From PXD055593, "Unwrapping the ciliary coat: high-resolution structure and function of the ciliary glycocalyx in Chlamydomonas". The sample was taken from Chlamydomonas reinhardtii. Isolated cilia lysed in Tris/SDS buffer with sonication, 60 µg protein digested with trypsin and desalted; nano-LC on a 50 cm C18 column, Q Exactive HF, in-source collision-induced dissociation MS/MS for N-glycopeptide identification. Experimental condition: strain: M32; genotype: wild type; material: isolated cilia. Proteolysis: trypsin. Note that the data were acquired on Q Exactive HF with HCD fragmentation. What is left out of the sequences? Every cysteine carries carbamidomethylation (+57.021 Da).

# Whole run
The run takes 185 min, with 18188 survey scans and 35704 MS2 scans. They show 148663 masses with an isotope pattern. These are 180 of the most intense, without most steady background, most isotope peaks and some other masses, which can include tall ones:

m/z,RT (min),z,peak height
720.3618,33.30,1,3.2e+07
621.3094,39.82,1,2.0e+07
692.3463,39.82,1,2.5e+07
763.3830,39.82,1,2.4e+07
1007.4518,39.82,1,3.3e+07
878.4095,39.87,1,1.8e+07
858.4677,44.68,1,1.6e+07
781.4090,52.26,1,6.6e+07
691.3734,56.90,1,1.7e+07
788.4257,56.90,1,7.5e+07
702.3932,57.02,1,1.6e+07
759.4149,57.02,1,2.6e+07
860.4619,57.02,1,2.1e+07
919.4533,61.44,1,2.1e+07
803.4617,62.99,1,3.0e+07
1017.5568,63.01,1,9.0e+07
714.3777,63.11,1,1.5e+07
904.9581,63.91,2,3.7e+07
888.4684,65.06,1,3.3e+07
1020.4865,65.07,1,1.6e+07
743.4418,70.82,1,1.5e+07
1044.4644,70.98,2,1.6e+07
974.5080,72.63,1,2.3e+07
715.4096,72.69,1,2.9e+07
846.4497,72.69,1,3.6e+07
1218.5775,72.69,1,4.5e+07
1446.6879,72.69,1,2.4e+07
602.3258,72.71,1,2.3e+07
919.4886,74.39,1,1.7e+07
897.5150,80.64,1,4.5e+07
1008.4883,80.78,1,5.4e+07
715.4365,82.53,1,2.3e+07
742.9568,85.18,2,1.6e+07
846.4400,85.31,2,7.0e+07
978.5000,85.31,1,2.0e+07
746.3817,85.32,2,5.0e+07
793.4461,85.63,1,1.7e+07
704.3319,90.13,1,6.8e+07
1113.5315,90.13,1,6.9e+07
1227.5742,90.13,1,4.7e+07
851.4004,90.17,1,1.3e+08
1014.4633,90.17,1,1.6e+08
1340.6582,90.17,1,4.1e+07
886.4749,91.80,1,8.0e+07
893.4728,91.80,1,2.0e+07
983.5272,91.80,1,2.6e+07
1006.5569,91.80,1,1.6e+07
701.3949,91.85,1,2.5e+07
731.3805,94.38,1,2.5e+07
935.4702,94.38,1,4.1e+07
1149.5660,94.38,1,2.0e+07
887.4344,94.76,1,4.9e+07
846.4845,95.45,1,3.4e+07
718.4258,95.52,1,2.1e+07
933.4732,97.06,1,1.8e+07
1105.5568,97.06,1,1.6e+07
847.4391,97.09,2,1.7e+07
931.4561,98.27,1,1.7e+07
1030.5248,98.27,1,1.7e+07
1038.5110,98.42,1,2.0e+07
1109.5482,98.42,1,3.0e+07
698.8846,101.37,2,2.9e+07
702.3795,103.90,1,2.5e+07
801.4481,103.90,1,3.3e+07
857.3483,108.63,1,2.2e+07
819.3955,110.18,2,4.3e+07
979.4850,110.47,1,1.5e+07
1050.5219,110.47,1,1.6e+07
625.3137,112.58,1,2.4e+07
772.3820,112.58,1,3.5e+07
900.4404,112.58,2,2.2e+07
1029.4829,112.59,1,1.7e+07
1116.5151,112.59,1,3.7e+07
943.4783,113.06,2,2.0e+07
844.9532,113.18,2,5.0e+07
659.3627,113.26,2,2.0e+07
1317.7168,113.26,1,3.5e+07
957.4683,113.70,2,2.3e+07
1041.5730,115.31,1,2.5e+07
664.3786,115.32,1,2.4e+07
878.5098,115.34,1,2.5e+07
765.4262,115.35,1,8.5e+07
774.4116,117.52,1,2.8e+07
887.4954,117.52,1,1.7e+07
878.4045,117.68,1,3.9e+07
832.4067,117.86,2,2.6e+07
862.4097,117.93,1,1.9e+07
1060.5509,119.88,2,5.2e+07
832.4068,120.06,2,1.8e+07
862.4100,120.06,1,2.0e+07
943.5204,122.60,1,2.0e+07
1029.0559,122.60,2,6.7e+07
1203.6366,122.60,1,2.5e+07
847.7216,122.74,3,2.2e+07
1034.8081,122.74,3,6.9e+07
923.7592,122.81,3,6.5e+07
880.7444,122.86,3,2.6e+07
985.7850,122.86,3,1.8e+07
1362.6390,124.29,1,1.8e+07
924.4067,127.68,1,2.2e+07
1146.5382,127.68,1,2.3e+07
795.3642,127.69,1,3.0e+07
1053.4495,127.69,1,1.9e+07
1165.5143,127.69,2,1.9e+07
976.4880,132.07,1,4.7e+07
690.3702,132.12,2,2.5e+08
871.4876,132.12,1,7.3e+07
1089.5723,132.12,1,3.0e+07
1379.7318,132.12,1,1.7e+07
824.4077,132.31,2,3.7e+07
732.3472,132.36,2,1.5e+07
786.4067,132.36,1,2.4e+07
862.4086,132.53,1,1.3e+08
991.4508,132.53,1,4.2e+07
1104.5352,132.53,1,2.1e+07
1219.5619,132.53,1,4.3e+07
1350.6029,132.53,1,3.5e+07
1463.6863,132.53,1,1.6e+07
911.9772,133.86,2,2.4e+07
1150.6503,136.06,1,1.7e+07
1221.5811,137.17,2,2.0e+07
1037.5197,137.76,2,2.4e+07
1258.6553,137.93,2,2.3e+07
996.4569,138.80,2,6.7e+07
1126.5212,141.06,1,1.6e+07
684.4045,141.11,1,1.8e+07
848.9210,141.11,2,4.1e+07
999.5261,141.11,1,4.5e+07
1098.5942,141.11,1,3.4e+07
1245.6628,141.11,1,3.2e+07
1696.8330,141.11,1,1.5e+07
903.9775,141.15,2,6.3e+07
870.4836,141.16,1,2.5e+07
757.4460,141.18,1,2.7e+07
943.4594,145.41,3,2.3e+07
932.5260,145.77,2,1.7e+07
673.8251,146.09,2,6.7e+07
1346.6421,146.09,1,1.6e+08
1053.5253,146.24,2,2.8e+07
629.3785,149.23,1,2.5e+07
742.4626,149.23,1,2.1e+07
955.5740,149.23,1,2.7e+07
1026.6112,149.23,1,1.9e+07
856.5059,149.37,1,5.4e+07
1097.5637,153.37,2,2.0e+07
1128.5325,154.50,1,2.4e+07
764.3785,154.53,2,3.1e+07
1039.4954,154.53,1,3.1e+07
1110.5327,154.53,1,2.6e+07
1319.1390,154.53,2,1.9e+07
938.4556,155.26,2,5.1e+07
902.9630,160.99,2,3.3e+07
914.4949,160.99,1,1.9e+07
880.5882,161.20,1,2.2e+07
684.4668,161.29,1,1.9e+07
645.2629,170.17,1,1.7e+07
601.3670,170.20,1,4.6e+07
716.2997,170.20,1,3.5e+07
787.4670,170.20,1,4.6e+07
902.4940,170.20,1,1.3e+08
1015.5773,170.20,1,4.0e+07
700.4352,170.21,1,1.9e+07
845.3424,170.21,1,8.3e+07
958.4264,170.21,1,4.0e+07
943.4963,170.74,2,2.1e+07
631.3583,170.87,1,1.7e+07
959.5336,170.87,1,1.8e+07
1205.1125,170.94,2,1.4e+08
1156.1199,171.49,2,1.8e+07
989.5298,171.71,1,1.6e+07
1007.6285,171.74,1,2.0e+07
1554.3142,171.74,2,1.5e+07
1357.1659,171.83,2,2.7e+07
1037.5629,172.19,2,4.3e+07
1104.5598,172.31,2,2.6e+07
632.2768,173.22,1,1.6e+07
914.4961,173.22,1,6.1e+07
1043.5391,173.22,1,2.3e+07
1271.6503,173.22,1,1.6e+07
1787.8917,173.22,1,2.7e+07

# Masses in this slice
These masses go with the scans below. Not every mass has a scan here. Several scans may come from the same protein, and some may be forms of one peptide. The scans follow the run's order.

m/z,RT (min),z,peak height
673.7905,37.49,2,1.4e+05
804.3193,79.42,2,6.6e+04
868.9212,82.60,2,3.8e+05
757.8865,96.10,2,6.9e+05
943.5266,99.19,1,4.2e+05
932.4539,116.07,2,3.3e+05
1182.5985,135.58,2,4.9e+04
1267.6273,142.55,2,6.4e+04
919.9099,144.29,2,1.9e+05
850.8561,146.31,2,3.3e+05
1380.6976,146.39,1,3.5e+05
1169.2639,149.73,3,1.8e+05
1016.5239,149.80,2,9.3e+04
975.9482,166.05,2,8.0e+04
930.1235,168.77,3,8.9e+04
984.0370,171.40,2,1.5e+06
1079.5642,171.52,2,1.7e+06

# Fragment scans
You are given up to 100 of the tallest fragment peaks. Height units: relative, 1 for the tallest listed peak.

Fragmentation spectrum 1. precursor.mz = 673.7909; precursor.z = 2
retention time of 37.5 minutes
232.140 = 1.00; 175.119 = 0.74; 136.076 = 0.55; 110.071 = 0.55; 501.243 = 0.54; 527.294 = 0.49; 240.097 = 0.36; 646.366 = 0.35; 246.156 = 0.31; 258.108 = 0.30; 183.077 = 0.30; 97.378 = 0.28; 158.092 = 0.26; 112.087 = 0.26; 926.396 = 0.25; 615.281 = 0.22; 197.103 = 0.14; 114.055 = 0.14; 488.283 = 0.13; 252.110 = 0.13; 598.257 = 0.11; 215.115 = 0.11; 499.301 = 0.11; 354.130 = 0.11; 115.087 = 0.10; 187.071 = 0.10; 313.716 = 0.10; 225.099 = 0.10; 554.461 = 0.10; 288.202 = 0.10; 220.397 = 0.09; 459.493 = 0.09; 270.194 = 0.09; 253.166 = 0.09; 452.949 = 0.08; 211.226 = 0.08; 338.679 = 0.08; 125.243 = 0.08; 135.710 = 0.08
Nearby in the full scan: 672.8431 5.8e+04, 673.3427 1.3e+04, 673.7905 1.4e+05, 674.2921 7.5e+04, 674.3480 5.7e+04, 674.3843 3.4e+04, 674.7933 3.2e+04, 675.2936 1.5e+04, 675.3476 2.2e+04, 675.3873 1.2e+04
Proposed sequence: (ac)-ASGYSSHNPGDGR (confidence 0.99)
Identified fragments: {"110.071": "imm(H)", "112.087": "imm(R-NH3)", "114.055": "b1", "136.076": "imm(Y)", "158.092": "y1-NH3", "175.119": "y1", "183.077": "b2-H2O", "197.103": "internal-SH-CO", "215.115": "y2-NH3", "225.099": "internal-SH", "232.140": "y2", "240.097": "b3-H2O", "252.110": "internal-HN", "258.108": "b3", "501.243": "y5", "598.257": "y6-NH3", "615.281": "y6", "926.396": "y9"}

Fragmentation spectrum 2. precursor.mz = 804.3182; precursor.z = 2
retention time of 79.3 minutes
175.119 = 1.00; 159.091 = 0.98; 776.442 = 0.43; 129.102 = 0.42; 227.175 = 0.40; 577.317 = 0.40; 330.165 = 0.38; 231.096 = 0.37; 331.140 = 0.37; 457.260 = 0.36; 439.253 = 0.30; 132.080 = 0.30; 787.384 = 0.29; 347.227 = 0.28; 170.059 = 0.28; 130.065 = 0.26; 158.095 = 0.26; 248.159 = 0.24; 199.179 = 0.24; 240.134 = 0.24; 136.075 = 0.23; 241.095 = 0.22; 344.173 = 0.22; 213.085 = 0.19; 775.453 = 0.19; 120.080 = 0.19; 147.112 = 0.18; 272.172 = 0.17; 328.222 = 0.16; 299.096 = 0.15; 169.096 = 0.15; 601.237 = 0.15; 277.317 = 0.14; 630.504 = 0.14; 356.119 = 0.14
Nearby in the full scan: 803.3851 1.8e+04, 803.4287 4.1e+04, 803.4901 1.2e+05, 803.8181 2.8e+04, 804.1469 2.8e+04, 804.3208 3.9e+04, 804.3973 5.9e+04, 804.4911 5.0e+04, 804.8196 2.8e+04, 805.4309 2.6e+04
Proposed sequence: none found

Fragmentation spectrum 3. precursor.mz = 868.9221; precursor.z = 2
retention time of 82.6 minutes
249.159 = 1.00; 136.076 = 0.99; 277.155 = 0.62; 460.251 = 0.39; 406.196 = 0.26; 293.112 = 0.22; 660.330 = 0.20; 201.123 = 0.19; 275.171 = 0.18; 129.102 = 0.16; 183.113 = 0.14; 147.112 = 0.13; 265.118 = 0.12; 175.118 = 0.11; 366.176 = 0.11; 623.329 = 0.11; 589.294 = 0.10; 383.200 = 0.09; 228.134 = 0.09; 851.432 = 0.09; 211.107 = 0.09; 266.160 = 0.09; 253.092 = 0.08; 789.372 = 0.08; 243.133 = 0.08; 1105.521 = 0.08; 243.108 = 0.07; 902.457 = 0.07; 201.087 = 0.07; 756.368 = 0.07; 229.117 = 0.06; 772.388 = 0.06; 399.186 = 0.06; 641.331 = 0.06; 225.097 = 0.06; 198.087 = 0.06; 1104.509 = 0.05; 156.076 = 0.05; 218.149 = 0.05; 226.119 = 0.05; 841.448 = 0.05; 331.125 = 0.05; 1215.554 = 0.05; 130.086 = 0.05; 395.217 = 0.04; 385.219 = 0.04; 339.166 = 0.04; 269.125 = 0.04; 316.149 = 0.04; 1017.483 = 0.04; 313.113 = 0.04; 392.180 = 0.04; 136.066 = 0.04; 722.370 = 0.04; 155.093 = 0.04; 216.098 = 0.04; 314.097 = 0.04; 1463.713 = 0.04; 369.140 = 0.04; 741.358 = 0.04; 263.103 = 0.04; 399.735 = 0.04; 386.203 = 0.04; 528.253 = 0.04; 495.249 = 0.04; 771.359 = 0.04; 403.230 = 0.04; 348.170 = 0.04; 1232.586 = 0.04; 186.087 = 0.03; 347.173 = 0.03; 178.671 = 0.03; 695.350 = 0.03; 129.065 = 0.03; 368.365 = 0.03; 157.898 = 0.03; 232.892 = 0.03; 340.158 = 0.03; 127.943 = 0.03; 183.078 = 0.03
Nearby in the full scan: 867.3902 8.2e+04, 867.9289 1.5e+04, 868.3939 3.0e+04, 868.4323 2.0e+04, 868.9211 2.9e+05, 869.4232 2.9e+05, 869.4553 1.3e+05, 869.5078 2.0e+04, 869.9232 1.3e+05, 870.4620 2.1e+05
Proposed sequence: LYEVQSDLEAEGQGAK (confidence 0.99)
Identified fragments: {"129.065": "internal-GA", "129.102": "y1-H2O", "130.086": "y1-NH3", "136.076": "imm(Y)", "147.112": "y1", "183.078": "internal-EA-H2O", "186.087": "internal-GQ", "198.087": "internal-QS-H2O", "201.087": "internal-EA", "201.123": "y2-NH3", "211.107": "internal-EV-H2O", "216.098": "internal-QS", "218.149": "y2", "228.134": "internal-VQ", "229.117": "internal-EV", "243.108": "internal-GQG", "243.133": "internal-LE", "249.159": "a2", "265.118": "internal-YE-CO", "275.171": "y3", "277.155": "b2", "293.112": "internal-YE", "313.113": "internal-QSD-H2O", "316.149": "internal-SDL", "331.125": "internal-QSD", "385.219": "y4-H2O", "386.203": "y4-NH3", "392.180": "internal-YEV", "403.230": "y4", "406.196": "b3", "460.251": "y5", "589.294": "y6", "660.330": "y7", "771.359": "y8-H2O", "789.372": "y8", "902.457": "y9", "1017.483": "y10", "1104.509": "y11", "1215.554": "y12-NH3"}

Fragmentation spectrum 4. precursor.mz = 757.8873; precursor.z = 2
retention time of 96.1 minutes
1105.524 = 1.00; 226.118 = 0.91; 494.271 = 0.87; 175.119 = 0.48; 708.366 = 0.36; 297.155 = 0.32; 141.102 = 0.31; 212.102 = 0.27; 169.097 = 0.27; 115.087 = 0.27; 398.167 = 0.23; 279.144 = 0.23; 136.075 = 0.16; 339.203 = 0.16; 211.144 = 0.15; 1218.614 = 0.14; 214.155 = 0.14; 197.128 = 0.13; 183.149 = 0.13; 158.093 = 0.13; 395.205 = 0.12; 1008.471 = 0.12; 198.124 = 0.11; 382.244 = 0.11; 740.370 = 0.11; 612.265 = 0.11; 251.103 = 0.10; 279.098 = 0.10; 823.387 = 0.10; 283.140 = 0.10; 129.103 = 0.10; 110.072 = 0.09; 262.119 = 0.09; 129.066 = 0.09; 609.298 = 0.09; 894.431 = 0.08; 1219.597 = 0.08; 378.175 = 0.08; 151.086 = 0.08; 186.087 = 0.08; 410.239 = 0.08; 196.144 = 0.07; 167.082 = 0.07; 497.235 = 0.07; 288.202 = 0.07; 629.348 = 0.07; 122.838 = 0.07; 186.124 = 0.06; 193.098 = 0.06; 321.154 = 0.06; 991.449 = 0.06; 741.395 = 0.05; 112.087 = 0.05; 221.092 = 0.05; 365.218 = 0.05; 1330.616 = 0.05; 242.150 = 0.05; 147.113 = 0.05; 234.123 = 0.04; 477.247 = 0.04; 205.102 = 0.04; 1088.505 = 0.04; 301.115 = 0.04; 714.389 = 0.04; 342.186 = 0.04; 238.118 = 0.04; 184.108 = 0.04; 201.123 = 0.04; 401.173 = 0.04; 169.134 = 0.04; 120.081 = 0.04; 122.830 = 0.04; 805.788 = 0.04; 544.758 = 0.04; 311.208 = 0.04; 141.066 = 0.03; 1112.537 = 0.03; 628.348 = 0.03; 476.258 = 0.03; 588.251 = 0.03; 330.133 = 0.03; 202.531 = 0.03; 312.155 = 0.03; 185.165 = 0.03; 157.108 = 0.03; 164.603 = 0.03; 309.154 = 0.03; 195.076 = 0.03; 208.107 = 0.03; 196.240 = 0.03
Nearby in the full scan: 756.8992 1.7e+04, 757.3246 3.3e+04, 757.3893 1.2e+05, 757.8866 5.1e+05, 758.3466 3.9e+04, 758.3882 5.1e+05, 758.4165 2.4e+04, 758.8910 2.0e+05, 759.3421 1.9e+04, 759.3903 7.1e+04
Proposed sequence: APQLPNADVDVGYR (confidence 0.99)
Identified fragments: {"112.087": "imm(R-NH3)", "136.075": "imm(Y)", "141.102": "a2", "151.086": "b2-H2O", "157.108": "y1-H2O", "158.093": "y1-NH3", "169.097": "b2", "175.119": "y1", "183.149": "internal-LP-CO", "184.108": "internal-PN-CO", "186.087": "internal-NA", "193.098": "internal-GY-CO", "198.124": "internal-PQ-CO", "211.144": "internal-LP", "212.102": "internal-PN", "214.155": "internal-QL-CO", "221.092": "internal-GY", "226.118": "internal-PQ", "242.150": "internal-QL", "279.144": "b3-H2O", "283.140": "internal-PNA", "297.155": "b3", "301.115": "internal-NAD", "321.154": "y2-NH3", "339.203": "internal-PQL", "378.175": "y3-NH3", "382.244": "a4", "395.205": "y3", "398.167": "internal-PNAD", "410.239": "b4", "476.258": "y4-H2O", "477.247": "y4-NH3", "494.271": "y4", "497.235": "internal-PNADV", "544.758": "y10-NH3(2+)", "609.298": "y5", "612.265": "internal-PNADVD", "708.366": "y6", "823.387": "y7", "894.431": "y8", "991.449": "y9-NH3", "1008.471": "y9", "1088.505": "y10-NH3", "1105.524": "y10", "1218.614": "y11"}

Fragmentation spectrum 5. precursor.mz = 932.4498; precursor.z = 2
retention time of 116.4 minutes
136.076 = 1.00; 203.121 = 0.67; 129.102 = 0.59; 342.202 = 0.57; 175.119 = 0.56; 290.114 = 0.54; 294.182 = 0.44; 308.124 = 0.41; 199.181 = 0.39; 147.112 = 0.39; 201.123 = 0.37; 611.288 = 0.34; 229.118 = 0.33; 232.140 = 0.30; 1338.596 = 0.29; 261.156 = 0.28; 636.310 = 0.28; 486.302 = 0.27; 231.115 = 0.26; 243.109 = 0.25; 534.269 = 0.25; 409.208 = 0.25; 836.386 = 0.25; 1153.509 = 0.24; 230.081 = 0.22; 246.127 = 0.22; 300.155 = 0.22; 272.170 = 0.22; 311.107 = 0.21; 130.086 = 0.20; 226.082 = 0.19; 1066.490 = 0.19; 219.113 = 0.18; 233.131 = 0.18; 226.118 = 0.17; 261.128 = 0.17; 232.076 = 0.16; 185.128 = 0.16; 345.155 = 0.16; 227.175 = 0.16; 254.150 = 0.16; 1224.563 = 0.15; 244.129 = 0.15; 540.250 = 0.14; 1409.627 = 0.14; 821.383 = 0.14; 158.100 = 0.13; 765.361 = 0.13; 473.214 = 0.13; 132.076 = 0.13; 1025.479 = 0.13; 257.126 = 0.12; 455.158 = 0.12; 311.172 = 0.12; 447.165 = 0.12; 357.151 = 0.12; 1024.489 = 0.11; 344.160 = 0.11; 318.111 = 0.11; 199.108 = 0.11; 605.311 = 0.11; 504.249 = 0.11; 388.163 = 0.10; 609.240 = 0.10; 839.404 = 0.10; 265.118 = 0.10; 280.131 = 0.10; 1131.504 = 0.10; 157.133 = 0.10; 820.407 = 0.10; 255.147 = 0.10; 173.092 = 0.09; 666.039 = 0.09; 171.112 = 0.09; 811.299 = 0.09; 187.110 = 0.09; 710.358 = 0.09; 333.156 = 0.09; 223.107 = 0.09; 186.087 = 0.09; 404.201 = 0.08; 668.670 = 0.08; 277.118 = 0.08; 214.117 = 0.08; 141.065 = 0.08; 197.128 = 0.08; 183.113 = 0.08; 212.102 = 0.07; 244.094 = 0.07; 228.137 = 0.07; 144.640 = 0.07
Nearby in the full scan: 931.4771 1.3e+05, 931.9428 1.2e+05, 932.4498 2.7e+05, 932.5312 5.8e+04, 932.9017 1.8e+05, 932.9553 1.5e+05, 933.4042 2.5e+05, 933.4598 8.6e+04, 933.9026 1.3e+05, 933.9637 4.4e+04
Proposed sequence: LLDLANASTEAEFQEGR (confidence 0.90)
Identified fragments: {"175.119": "y1", "199.181": "a2", "227.175": "b2", "232.140": "y2", "257.126": "internal-ANA", "300.155": "internal-DLA", "342.202": "b3", "344.160": "y3-NH3", "636.310": "y5", "836.386": "y7", "1066.490": "y9", "1153.509": "y10", "1338.596": "y12", "1409.627": "y13"}
Looks chimeric with: MVNQNM(ox)YEEVAMDFK/2 at m/z 932.90, with y1 147.112, b2 231.115, y2 294.182, y3 409.208, b4 473.214, y4 540.250, y5 611.288, y6 710.358, y9 1131.504

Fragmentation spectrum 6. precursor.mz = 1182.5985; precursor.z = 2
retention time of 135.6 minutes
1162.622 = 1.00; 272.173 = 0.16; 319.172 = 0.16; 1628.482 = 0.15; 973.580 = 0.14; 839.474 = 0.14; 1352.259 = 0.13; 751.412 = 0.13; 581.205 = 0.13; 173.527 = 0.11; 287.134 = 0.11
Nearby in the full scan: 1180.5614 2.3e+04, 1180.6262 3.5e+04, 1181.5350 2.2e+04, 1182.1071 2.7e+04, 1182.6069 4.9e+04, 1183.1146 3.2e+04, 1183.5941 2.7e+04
Proposed sequence: SAQMEEAELLVPPEAPPAQLSR selected as M+1 (confidence 0.60)
Identified fragments: {"287.134": "b3", "751.412": "y7-NH3", "839.474": "y8", "1162.622": "y11"}

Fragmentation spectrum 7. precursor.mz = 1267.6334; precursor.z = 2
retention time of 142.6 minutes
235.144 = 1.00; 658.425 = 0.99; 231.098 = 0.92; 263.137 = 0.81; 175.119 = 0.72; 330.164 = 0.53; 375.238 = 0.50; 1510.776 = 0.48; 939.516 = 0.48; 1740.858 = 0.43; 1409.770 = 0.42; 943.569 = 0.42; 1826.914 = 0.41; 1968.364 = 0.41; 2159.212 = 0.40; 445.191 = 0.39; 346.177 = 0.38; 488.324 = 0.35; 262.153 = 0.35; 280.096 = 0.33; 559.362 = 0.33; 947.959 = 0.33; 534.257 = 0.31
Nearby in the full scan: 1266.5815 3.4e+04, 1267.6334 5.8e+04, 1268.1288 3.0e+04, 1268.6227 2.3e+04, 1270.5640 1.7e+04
Proposed sequence: YVTEVDSTQDTSTYGLDVAILSR selected as M+1 (confidence 0.90)
Identified fragments: {"175.119": "y1", "231.098": "internal-TE", "235.144": "a2", "262.153": "y2", "263.137": "b2", "330.164": "internal-VTE", "346.177": "b3-H2O", "375.238": "y3", "445.191": "internal-TEVD", "488.324": "y4", "559.362": "y5", "658.425": "y6", "943.569": "y9", "1510.776": "y14", "1826.914": "y17"}

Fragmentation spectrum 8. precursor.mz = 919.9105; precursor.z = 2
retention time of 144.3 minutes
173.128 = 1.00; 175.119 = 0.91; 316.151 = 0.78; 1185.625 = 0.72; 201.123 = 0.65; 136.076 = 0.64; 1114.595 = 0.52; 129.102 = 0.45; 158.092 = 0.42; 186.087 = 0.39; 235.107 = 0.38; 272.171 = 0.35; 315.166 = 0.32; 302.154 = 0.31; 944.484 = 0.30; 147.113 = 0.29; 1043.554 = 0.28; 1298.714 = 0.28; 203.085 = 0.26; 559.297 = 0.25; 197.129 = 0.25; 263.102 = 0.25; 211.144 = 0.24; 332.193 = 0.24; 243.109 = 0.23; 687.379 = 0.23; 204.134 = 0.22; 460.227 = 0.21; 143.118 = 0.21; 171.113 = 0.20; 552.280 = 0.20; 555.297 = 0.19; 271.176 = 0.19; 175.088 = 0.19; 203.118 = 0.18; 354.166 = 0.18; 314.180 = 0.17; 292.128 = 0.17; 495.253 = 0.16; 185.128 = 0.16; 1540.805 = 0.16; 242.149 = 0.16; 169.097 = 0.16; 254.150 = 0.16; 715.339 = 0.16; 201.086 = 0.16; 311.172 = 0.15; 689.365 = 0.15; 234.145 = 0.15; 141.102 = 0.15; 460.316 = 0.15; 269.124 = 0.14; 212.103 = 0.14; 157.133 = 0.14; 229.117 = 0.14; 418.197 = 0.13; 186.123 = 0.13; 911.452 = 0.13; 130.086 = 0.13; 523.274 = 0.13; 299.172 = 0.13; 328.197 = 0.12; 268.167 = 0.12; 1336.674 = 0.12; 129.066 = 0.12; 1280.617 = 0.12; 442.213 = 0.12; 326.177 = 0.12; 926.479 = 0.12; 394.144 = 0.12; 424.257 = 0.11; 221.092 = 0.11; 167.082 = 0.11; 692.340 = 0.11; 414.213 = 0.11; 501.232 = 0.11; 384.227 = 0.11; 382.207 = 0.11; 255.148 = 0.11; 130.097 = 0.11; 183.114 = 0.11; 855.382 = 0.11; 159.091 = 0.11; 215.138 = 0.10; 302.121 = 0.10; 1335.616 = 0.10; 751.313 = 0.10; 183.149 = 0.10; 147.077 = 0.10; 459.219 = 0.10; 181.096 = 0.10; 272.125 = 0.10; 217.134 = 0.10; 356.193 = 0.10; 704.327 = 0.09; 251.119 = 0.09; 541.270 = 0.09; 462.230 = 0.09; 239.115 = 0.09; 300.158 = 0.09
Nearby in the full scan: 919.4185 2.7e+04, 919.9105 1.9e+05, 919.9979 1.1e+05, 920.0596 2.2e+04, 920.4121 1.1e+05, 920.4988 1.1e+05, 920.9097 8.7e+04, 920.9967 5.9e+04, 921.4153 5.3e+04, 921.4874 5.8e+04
Proposed sequence: SLDFMAGMAEAYGYQGK (confidence 0.99)
Identified fragments: {"129.102": "y1-H2O", "130.086": "y1-NH3", "136.076": "imm(Y)", "147.113": "y1", "173.128": "a2", "183.114": "b2-H2O", "186.123": "y2-H2O", "201.123": "b2", "204.134": "y2", "272.125": "internal-AEA", "292.128": "internal-AYG", "314.180": "y3-H2O", "315.166": "y3-NH3", "316.151": "b3", "332.193": "y3", "394.144": "internal-DFM", "495.253": "y4", "552.280": "y5", "715.339": "y6"}

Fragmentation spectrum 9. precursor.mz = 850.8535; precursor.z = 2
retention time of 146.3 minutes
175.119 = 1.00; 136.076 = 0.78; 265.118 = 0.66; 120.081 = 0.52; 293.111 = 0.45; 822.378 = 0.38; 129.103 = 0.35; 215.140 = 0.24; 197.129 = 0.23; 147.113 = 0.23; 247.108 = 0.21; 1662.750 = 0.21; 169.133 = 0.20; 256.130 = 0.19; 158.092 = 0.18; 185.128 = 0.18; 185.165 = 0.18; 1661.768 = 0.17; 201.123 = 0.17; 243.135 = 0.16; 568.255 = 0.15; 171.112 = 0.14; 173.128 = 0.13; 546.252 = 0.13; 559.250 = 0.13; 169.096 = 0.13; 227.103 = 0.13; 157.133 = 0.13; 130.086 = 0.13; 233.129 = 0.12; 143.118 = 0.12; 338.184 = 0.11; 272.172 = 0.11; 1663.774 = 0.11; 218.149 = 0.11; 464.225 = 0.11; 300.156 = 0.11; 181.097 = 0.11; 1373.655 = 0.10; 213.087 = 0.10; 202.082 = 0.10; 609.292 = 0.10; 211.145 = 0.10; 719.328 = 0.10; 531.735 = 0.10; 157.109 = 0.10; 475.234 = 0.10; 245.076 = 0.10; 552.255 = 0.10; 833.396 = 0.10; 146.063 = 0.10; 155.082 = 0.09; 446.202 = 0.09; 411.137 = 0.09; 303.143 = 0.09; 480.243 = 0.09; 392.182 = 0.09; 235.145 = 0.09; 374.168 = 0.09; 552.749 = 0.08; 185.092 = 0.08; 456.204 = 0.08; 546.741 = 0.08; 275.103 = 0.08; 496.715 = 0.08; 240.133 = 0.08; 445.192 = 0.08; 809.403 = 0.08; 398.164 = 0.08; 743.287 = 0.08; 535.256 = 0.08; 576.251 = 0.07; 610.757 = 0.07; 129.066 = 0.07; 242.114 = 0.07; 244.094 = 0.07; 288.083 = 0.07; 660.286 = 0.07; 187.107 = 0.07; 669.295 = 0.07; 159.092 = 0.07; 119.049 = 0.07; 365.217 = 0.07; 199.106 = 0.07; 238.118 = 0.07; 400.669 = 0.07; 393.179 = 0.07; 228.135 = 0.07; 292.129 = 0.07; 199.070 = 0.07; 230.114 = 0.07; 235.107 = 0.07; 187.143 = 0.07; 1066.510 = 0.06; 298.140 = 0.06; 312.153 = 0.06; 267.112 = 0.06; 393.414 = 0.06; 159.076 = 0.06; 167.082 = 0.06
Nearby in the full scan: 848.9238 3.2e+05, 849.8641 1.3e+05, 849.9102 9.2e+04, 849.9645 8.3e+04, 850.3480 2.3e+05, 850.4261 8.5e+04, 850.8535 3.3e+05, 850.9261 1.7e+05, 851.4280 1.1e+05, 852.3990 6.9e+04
Proposed sequence: unknown

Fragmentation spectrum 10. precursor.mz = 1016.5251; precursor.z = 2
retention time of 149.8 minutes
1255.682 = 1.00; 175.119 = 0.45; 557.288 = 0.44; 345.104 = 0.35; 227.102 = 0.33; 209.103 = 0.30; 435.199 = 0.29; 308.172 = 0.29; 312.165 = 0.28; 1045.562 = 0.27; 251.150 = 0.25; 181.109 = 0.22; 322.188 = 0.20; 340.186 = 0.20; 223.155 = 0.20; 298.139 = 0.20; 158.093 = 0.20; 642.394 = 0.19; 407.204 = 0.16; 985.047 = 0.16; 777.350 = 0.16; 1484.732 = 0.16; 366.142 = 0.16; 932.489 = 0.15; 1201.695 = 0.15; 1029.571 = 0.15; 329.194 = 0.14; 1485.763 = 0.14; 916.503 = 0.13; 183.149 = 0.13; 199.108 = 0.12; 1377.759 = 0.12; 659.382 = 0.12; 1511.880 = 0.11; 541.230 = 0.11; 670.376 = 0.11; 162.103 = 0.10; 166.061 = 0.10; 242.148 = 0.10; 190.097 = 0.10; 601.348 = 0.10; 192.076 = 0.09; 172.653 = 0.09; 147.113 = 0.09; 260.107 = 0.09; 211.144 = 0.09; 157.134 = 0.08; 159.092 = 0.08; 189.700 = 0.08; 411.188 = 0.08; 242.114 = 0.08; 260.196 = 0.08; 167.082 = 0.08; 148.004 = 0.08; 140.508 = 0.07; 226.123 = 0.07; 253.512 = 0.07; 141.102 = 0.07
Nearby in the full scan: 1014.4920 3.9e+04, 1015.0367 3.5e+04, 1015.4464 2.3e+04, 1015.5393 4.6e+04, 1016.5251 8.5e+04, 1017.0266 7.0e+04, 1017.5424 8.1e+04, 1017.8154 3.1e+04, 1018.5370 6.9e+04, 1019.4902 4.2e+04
Proposed sequence: PEAHLNDPELFVLPMPGR (confidence 0.99)
Identified fragments: {"158.093": "y1-NH3", "175.119": "y1", "181.109": "internal-AH-CO", "183.149": "internal-LP-CO", "199.108": "a2", "209.103": "internal-AH", "211.144": "internal-LP", "223.155": "internal-HL-CO", "227.102": "b2", "251.150": "internal-HL", "298.139": "b3", "312.165": "y3-NH3", "322.188": "internal-AHL", "329.194": "y3", "340.186": "internal-PEL", "407.204": "a4", "435.199": "b4", "557.288": "y5", "670.376": "y6", "777.350": "b7", "916.503": "y8", "1255.682": "y11", "1484.732": "y13"}

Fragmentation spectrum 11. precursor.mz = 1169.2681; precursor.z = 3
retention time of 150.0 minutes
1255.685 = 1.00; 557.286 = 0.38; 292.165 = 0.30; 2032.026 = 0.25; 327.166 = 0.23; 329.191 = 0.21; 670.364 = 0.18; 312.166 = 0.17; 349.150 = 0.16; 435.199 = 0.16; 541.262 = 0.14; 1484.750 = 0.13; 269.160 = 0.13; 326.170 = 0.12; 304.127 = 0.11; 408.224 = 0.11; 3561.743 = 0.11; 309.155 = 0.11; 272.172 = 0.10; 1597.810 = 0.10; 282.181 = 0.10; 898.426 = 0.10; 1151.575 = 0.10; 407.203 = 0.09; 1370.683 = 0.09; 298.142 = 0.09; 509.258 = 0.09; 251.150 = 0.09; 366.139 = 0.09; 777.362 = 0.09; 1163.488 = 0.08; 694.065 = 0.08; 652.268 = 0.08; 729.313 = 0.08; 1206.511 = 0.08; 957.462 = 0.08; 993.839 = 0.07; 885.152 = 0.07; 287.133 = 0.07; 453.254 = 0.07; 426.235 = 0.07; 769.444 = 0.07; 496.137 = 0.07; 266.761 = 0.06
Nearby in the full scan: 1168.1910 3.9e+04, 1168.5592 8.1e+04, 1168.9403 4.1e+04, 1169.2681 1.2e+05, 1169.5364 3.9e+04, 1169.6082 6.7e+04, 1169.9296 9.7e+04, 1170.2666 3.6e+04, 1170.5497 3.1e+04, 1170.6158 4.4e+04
Proposed sequence: ANYKPASAVDASGAAVPEAHLNDPELFVLPMPGR selected as M+1 (confidence 0.90)
Identified fragments: {"251.150": "internal-HL", "287.133": "internal-ASGA", "292.165": "internal-YK", "298.142": "internal-PEA", "312.166": "y3-NH3", "326.170": "internal-VPE", "327.166": "internal-PASA", "329.191": "y3", "349.150": "b3", "426.235": "internal-PASAV", "435.199": "internal-PEAH", "509.258": "b10(2+)", "541.262": "internal-PASAVD", "557.286": "y5", "670.364": "y6", "769.444": "y7", "1255.685": "y11", "1484.750": "y13", "1597.810": "y14", "2032.026": "y18"}

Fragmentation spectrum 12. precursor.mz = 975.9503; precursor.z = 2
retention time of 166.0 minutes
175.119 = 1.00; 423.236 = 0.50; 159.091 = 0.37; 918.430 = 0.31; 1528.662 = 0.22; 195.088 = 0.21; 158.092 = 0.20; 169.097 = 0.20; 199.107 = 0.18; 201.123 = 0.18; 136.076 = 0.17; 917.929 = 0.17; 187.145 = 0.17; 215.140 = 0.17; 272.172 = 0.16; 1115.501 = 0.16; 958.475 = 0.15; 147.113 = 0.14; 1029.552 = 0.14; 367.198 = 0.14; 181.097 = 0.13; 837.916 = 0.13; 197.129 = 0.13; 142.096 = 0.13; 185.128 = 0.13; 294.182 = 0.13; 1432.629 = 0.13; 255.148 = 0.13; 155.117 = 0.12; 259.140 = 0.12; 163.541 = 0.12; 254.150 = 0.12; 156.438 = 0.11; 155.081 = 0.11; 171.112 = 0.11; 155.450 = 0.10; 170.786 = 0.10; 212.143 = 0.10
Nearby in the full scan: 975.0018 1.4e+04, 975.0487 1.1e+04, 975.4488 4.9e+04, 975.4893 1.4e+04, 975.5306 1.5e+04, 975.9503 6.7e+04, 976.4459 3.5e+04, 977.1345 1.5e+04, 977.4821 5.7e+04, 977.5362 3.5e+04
Proposed sequence: unidentified

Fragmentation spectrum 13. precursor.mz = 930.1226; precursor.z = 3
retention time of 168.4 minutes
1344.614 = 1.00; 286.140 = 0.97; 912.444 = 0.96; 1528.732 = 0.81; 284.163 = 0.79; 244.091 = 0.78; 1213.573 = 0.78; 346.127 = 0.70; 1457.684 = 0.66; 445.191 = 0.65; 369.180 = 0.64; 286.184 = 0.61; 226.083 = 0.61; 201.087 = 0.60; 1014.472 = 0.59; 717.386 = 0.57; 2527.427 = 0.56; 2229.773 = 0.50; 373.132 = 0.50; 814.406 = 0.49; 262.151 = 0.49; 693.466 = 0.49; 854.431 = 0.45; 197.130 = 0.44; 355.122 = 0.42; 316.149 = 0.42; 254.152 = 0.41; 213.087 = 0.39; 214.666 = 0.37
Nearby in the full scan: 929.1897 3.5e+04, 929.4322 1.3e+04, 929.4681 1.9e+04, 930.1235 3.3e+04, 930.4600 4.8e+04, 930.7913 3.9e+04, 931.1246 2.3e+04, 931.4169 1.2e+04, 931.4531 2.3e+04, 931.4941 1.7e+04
Proposed sequence: STINEVTDMGIVALMAQCHGVVAESR (confidence 0.90)
Identified fragments: {"262.151": "y2", "284.163": "b3-H2O", "316.149": "internal-VTD", "445.191": "internal-EVTD", "717.386": "y7", "814.406": "y15(2+)", "1014.472": "y9", "1213.573": "y11", "1344.614": "y12", "1457.684": "y13", "1528.732": "y14"}

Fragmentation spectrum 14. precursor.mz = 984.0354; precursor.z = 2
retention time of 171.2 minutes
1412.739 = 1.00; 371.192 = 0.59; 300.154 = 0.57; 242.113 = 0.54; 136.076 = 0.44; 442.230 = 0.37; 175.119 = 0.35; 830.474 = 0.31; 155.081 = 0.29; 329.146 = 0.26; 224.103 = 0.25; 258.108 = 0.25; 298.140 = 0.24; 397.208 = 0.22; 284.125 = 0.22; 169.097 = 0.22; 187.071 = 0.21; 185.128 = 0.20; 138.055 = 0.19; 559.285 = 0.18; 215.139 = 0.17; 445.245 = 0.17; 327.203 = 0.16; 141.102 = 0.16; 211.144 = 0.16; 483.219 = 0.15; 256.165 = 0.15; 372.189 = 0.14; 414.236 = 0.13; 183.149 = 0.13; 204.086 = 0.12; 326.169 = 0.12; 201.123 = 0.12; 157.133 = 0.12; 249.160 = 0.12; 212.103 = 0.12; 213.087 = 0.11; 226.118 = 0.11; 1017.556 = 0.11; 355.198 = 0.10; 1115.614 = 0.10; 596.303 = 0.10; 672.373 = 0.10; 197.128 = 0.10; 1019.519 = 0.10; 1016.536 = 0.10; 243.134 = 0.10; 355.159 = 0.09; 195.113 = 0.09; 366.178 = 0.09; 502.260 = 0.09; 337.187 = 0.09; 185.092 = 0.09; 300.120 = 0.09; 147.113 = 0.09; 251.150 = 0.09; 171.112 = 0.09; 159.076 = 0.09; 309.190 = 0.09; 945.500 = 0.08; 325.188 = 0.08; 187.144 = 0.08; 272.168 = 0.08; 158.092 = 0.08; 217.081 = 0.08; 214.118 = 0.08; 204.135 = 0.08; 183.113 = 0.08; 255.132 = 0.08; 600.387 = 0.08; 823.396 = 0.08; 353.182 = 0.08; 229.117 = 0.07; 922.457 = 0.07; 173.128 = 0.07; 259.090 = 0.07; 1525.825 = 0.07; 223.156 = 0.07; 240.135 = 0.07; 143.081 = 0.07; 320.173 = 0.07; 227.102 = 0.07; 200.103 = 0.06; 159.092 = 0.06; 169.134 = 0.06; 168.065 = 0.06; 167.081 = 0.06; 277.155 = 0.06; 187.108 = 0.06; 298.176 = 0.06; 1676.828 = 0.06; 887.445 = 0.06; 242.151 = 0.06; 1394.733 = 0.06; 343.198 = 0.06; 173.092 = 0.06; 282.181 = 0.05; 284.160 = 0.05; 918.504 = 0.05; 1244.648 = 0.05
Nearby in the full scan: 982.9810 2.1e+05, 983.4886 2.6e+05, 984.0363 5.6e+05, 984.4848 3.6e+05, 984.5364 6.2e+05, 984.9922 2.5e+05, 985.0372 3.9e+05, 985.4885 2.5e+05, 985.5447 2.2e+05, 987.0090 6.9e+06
Proposed sequence: DALAAIPAEVADTEVAAALR (confidence 0.99)
Identified fragments: {"158.092": "y1-NH3", "159.076": "a2", "175.119": "y1", "187.071": "b2", "214.118": "internal-AAA", "242.151": "internal-VAA", "256.165": "internal-ALA", "282.181": "internal-AIP", "298.140": "internal-PAE", "300.154": "b3", "327.203": "internal-ALAA", "343.198": "a4", "353.182": "b4-H2O", "371.192": "b4", "397.208": "internal-PAEV", "414.236": "a5", "442.230": "b5", "600.387": "y6", "830.474": "y8", "945.500": "y9", "1016.536": "y10", "1115.614": "y11", "1244.648": "y12", "1394.733": "y14-H2O", "1412.739": "y14", "1525.825": "y15"}

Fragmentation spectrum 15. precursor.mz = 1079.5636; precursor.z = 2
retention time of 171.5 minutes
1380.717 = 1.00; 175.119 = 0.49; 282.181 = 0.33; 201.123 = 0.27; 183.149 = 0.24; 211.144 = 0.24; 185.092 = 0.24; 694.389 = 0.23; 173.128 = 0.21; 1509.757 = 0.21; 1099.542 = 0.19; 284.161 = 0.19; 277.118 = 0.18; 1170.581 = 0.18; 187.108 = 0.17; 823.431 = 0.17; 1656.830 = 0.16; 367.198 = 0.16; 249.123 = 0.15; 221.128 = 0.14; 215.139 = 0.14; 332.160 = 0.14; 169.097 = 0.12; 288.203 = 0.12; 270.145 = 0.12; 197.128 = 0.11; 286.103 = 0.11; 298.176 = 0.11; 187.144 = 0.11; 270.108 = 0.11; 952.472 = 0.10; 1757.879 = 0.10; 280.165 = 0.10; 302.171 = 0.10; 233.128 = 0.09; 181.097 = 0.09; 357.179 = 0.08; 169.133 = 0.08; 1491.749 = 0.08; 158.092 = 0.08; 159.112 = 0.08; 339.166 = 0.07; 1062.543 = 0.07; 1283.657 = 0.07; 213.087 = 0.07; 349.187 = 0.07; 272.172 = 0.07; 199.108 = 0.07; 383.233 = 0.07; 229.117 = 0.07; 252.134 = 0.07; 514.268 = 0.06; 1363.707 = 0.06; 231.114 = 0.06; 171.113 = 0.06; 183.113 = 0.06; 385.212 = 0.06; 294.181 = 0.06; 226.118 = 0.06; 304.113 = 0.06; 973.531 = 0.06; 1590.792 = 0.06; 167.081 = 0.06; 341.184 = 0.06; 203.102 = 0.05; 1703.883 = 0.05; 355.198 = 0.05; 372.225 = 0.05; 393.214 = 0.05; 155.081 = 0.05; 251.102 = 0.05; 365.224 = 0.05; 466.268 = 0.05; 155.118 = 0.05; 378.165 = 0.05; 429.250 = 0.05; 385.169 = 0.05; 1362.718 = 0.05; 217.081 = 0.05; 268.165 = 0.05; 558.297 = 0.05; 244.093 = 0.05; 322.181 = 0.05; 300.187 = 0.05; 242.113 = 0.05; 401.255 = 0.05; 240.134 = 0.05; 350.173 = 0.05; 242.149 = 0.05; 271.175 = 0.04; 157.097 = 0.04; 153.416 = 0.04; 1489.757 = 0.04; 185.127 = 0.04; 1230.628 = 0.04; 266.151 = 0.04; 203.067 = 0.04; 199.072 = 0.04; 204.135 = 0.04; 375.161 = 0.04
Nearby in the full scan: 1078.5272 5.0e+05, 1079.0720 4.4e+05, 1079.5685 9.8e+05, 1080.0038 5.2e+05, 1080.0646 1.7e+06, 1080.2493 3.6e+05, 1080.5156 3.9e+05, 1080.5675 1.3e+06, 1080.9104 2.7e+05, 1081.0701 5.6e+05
Proposed sequence: VSLTTFEPLAFEEGSYVLR (confidence 0.99)
Identified fragments: {"158.092": "y1-NH3", "159.112": "a2", "169.097": "b2-H2O", "173.128": "internal-SL-CO", "175.119": "y1", "183.113": "internal-SL-H2O", "183.149": "internal-PL-CO", "185.092": "internal-TT-H2O", "185.127": "internal-LA", "187.108": "b2", "187.144": "internal-LT-CO", "197.128": "internal-LT-H2O", "201.123": "internal-SL", "203.102": "internal-TT", "211.144": "internal-PL", "215.139": "internal-LT", "221.128": "internal-TF-CO", "231.114": "internal-TF-H2O", "249.123": "internal-TF", "251.102": "internal-SY", "271.175": "y2-NH3", "277.118": "internal-FE", "282.181": "b3-H2O", "284.161": "internal-SLT-H2O", "288.203": "y2", "302.171": "internal-SLT", "332.160": "internal-TTF-H2O", "350.173": "internal-TTF", "378.165": "internal-TFE", "383.233": "b4-H2O", "429.250": "internal-PLAF", "694.389": "y6", "823.431": "y7", "952.472": "y8", "1099.542": "y9", "1170.581": "y10", "1283.657": "y11", "1362.718": "y12-H2O", "1380.717": "y12", "1491.749": "y13-H2O", "1509.757": "y13", "1656.830": "y14", "1757.879": "y15"}

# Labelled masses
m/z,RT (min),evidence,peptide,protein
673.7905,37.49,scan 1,(ac)-ASGYSSHNPGDGR,Uncharacterized protein (A0A2K3CRP4)
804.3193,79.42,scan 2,unlabelled,-
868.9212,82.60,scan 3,LYEVQSDLEAEGQGAK,Uncharacterized protein (A0A2K3CRP4)
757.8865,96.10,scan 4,APQLPNADVDVGYR,VWFA domain-containing protein (A0A2K3DGS4)
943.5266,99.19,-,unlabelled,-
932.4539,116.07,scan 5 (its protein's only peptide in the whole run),LLDLANASTEAEFQEGR,PAS domain-containing protein (A0A2K3CPE2) (rests on one peptide)
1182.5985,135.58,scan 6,SAQMEEAELLVPPEAPPAQLSR selected as M+1 (uncertain),"Uncharacterized protein (A0A2K3CRP4), if the peptide is right"
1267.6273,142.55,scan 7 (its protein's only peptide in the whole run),YVTEVDSTQDTSTYGLDVAILSR selected as M+1,PAS domain-containing protein (A0A2K3CPE2) (rests on one peptide)
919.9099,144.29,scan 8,SLDFMAGMAEAYGYQGK,Uncharacterized protein (A0A2K3CRP4)
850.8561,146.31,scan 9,unlabelled,-
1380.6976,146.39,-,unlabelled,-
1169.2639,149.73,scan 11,ANYKPASAVDASGAAVPEAHLNDPELFVLPMPGR selected as M+1,VWFA domain-containing protein (A0A2K3DGS4)
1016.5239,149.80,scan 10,PEAHLNDPELFVLPMPGR,VWFA domain-containing protein (A0A2K3DGS4)
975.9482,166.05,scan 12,unlabelled,-
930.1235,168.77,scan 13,STINEVTDMGIVALMAQCHGVVAESR,Uncharacterized protein (A0A2K3CRP4)
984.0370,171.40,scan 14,DALAAIPAEVADTEVAAALR,Uncharacterized protein (A0A2K3CRP4)
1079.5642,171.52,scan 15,VSLTTFEPLAFEEGSYVLR,VWFA domain-containing protein (A0A2K3DGS4)

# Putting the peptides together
- Scans 1, 3, 8, 13 and 14: 5 peptides of Uncharacterized protein (CHLRE_17g740261v5, A0A2K3CRP4). These scans cover residues 2-14, 201-216, 276-295, 359-384 and 497-513 of its 810 residues. Scan 6 may belong here too.
- Scans 4, 10, 11 and 15: 4 peptides of VWFA domain-containing protein (CHLRE_08g364300v5, A0A2K3DGS4). These scans cover residues 141-174, 183-201 and 265-278 of its 770 residues.
- Scans 5 and 7: 2 peptides of PAS domain-containing protein (CHLRE_17g708000v5, A0A2K3CPE2). These scans cover residues 791-807 and 1446-1468 of its 2126 residues.